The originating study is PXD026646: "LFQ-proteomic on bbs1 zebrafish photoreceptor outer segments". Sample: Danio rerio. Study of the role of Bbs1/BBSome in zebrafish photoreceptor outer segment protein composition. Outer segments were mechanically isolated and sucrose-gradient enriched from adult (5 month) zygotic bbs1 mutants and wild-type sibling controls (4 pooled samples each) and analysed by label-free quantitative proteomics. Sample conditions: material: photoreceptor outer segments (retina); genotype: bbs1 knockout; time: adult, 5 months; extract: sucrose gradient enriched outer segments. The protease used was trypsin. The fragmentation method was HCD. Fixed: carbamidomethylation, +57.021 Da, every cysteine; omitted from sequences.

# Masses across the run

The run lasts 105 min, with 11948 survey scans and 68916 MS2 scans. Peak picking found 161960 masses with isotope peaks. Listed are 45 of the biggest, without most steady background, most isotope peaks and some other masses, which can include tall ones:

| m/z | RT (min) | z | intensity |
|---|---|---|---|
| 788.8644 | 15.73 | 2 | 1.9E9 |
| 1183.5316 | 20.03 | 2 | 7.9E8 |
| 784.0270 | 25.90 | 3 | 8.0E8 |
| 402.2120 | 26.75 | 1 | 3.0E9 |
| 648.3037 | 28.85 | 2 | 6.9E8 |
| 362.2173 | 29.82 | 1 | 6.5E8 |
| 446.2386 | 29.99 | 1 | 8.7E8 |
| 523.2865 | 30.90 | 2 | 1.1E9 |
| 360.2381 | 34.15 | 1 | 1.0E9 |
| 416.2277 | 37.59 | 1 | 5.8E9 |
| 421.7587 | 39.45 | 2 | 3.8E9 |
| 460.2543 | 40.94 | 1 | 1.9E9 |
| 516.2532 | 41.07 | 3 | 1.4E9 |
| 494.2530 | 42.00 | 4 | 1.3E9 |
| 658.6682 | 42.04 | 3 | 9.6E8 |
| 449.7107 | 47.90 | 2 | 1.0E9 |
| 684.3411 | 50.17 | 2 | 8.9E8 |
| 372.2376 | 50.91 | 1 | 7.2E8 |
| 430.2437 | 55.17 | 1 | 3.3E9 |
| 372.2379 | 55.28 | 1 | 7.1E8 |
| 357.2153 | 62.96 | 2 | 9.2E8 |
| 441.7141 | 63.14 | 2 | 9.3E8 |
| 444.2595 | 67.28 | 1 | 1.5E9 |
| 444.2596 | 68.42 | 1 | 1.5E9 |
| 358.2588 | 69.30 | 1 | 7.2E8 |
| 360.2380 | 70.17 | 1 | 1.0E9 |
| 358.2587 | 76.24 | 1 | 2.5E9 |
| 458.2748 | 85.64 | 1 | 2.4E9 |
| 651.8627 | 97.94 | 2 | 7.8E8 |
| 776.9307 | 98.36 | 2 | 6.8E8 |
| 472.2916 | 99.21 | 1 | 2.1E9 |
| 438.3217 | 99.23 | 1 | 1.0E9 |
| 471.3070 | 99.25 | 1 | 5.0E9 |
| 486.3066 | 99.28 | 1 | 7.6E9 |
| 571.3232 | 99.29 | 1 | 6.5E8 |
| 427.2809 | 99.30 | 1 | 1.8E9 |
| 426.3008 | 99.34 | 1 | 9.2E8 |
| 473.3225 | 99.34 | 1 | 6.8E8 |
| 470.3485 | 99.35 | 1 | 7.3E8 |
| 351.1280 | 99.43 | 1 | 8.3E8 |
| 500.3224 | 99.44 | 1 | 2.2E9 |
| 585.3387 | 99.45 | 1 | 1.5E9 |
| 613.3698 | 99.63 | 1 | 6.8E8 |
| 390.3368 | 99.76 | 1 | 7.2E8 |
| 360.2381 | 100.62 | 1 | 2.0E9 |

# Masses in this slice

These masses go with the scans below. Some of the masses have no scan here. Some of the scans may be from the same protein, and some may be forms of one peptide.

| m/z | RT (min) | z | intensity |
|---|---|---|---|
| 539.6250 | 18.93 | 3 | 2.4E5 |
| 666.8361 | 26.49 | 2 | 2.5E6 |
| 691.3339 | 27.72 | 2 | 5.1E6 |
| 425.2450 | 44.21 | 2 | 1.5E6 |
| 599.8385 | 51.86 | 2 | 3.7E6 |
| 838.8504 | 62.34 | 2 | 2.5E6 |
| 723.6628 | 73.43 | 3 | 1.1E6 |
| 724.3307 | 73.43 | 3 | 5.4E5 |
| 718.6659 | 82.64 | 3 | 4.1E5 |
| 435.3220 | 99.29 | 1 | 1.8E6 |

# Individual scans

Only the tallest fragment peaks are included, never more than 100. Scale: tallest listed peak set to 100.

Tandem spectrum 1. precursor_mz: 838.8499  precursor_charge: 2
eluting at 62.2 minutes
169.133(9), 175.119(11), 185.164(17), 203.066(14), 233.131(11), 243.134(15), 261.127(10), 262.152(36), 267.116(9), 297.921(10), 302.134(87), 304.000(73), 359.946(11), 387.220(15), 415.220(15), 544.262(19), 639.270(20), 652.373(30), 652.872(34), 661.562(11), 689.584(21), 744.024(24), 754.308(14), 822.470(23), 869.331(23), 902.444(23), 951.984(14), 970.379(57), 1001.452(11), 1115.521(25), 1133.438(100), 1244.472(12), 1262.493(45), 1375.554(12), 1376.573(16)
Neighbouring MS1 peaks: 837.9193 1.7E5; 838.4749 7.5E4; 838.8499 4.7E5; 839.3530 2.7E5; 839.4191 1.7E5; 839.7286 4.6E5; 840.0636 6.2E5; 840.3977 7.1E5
Labelled peaks:
ion	m/z
y1 +R	175.12
y2 +S	262.15
y5 +DFD	639.27
y6 +D	754.31
y7 +D	869.33
y8 +T	970.38
y9 +Y	1133.44
y10 +E	1262.49
y11 +L	1375.55
b2 +SD	203.07
b3 +V	302.13
b4 +L	415.22
b5 +E	544.26
y10-H2O	1244.47
int(LE)	243.13
Candidates, best first: {"SDVLEYTDDDFDSR": "near certain"}
From: Protein disulfide-isomerase (pdia3, A0A8M1NXI0)

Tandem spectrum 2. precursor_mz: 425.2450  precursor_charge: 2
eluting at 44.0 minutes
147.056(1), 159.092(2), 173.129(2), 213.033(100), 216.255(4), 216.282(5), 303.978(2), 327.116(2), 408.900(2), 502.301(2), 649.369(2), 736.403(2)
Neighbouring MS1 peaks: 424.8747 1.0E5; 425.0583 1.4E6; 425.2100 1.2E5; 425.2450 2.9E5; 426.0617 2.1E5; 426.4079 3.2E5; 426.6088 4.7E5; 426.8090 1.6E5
Labelled peaks:
ion	m/z
y5	502.30
y6 +F	649.37
y7 +S	736.40
a2	173.13
Candidates, best first: {"LSFAVANK": "very likely"}
From: Protein disulfide-isomerase (pdia3, A0A8M1NXI0)

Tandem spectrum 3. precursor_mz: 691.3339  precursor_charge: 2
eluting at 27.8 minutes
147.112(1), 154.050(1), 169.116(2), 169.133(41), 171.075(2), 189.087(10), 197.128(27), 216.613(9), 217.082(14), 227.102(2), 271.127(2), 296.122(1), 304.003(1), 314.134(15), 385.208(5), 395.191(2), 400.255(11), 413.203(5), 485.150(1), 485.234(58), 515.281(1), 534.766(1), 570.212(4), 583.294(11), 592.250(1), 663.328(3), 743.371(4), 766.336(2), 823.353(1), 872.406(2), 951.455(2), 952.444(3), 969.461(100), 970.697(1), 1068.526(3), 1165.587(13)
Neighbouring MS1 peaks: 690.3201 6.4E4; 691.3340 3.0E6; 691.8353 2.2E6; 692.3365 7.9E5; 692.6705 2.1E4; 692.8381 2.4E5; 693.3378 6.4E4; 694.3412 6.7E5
Labelled peaks:
ion	m/z
y1 +K	147.11
y4 +GPV	400.26
y5 +D	515.28
y7 +NN	743.37
y8 +E	872.41
y9 +P	969.46
y9(2+)	485.23
y10 +V	1068.53
y10(2+)	534.77
y11 +P	1165.59
y11(2+)	583.29
b2 +SE	217.08
b3 +P	314.13
b4 +V	413.20
y9-H2O	951.46
y9-NH3	952.44
b3-H2O	296.12
b4-H2O	395.19
a2	189.09
a4	385.21
int(PV-CO)	169.13
int(PV)	197.13
int(EP)	227.10
int(PENND)	570.21
Candidates, best first: {"SEPVPENNDGPVK": "near certain"}
From: Protein disulfide-isomerase (pdia3, A0A8M1NXI0)

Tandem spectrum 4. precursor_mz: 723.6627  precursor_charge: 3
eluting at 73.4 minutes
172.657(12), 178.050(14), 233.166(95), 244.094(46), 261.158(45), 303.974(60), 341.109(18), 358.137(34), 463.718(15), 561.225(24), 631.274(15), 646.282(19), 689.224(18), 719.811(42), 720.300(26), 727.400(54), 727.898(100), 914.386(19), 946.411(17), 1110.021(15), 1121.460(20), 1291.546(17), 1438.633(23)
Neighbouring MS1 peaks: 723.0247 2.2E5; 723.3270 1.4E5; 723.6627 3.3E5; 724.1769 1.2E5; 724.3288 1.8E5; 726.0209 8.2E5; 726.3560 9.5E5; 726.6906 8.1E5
Labelled peaks:
ion	m/z
y9	1121.46
y9(2+)	561.23
y11 +GI	1291.55
y11(2+)	646.28
y12 +F	1438.63
y12(2+)	719.81
b2 +FI	261.16
b16-NH3(2+)	946.41
a2	233.17
int(QDN)	358.14
Candidates, best first: {"FIQDNIFGICAHM[Oxidation]TEDNK": "toss-up"}
From: Protein disulfide-isomerase (pdia3, A0A8M1NXI0), if the peptide is right

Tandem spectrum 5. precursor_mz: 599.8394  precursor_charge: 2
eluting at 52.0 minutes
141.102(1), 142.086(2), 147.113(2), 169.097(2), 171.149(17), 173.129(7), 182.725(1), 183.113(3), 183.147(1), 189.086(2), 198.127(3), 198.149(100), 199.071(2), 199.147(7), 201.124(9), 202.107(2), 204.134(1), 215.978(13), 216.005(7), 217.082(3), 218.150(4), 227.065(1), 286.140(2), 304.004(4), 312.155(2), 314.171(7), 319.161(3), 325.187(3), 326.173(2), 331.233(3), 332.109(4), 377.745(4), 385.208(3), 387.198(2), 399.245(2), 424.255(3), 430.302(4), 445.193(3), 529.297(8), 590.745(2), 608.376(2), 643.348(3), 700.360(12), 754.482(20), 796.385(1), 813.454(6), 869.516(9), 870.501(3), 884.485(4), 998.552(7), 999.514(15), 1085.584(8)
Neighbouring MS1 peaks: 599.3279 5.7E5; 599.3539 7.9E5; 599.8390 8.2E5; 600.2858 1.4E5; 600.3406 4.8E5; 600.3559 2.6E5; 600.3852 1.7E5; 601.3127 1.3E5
Labelled peaks:
ion	m/z
y1 +K	147.11
y2 +A	218.15
y3 +I	331.23
y4 +V	430.30
y7 +PNI	754.48
y7(2+)	377.75
y8 +D	869.52
y9 +E	998.55
y10 +S	1085.58
b2 +LS	201.12
b4 +ED	445.19
b2-H2O	183.11
b3-H2O	312.16
a2	173.13
int(PNI)	325.19
int(SED)	332.11
int(PNIV)	424.26
int(PNIVIA)	608.38
Candidates, best first: {"LSEDPNIVIAK": "near certain"}
From: Protein disulfide-isomerase (pdia3, A0A8M1NXI0)

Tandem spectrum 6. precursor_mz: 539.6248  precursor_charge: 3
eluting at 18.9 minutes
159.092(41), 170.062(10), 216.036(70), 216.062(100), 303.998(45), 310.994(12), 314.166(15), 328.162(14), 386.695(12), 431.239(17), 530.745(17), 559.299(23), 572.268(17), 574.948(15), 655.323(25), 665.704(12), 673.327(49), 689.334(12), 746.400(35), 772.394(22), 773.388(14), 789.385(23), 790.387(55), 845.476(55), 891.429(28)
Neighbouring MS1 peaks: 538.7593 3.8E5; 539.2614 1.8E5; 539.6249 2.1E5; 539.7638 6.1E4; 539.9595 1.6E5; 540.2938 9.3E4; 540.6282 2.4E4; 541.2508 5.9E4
Labelled peaks:
ion	m/z
y6	746.40
y7 +V	845.48
b5	572.27
b6 +T	673.33
b7 +V	772.39
b7(2+)	386.70
b6-H2O	655.32
b6-H2O(2+)	328.16
Candidates, best first: {"REATNTVVVQEDKK": "very likely"}
From: Protein disulfide-isomerase (pdia3, A0A8M1NXI0)

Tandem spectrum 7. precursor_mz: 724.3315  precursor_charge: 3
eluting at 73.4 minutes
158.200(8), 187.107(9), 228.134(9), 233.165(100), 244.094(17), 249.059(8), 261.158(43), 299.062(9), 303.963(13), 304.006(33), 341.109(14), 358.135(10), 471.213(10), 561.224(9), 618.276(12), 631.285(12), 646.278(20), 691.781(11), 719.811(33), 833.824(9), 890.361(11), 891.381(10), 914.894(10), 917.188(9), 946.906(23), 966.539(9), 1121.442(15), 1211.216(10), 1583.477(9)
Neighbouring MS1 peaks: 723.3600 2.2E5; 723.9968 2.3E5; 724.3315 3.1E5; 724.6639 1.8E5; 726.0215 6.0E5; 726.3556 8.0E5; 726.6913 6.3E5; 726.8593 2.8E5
Labelled peaks:
ion	m/z
y7	890.36
y9 +CA	1121.44
y9(2+)	561.22
y11(2+) +GI	646.28
y12(2+) +F	719.81
b2 +FI	261.16
a2	233.17
int(NI)	228.13
int(QD)	244.09
int(QDN)	358.14
Candidates, best first: {"FIQDNIFGICAHM[Oxidation]TEDNK at M+2": "very likely"}
From: Protein disulfide-isomerase (pdia3, A0A8M1NXI0)

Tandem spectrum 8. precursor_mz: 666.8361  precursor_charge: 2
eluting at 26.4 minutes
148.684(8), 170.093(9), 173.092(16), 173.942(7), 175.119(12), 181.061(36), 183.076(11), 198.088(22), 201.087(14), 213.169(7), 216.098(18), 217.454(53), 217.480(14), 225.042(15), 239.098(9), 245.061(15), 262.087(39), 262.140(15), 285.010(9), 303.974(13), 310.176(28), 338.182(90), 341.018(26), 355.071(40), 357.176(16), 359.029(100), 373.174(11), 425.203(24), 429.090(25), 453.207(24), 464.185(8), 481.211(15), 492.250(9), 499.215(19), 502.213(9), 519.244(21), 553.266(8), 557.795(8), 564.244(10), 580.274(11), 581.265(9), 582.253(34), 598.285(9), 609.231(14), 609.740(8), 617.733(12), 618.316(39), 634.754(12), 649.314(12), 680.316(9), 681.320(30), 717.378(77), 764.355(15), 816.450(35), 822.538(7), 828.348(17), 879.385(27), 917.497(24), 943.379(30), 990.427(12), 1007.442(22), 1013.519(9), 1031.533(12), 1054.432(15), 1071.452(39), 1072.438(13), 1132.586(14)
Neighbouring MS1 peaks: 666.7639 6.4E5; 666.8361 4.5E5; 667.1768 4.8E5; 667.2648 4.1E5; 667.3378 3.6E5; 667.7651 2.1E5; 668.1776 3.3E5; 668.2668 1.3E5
Labelled peaks:
ion	m/z
y2 +DK	262.14
y4 +QE	519.24
y5 +V	618.32
y6 +V	717.38
y7 +V	816.45
y8 +T	917.50
y9 +N	1031.53
y10 +T	1132.59
b2 +EA	201.09
y3-H2O	373.17
y4-NH3	502.21
y9-H2O	1013.52
y10-H2O(2+)	557.80
b2-H2O	183.08
b5-H2O	499.22
b6-H2O	598.29
a2	173.09
int(VQE)	357.18
Candidates, best first: {"EATNTVVVQEDK": "near certain"}
From: Protein disulfide-isomerase (pdia3, A0A8M1NXI0)

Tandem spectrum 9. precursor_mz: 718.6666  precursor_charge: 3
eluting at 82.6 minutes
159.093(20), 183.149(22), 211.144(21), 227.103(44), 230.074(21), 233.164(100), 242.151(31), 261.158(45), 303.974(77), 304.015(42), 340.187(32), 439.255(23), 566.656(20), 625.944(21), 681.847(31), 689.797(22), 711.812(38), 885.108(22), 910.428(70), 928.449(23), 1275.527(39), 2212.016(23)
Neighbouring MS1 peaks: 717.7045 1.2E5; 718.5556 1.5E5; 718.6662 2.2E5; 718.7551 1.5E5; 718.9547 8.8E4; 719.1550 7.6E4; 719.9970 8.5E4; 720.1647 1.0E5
Labelled peaks:
ion	m/z
y11	1275.53
y12(2+) +F	711.81
b2 +FI	261.16
a2	233.16
Candidates, best first: {"FIQDNIFGICAHMTEDNK at M+1": "toss-up"}
From: Protein disulfide-isomerase (pdia3, A0A8M1NXI0), if the peptide is right

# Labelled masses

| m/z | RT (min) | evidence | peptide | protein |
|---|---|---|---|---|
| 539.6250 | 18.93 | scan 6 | REATNTVVVQEDKK | pdia3 |
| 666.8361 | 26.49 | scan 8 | EATNTVVVQEDK | pdia3 |
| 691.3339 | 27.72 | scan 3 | SEPVPENNDGPVK | pdia3 |
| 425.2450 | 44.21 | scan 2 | LSFAVANK | pdia3 |
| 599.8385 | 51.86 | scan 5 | LSEDPNIVIAK | pdia3 |
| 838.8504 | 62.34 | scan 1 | SDVLEYTDDDFDSR | pdia3 |
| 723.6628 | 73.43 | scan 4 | FIQDNIFGICAHM[Oxidation]TEDNK (uncertain) | pdia3, if the peptide is right |
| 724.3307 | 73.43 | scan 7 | FIQDNIFGICAHM[Oxidation]TEDNK at M+2 | pdia3 |
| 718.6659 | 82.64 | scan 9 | FIQDNIFGICAHMTEDNK at M+1 (uncertain) | pdia3, if the peptide is right |
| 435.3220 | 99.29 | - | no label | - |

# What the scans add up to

- Scans 1, 2, 3, 5, 6, 7 and 8: 7 peptides of Protein disulfide-isomerase (pdia3, A0A8M1NXI0). These scans cover residues 18-31, 225-242, 287-294, 357-369, 413-423 and 472-485 of its 494 residues. Scans 4 and 9 may belong here too.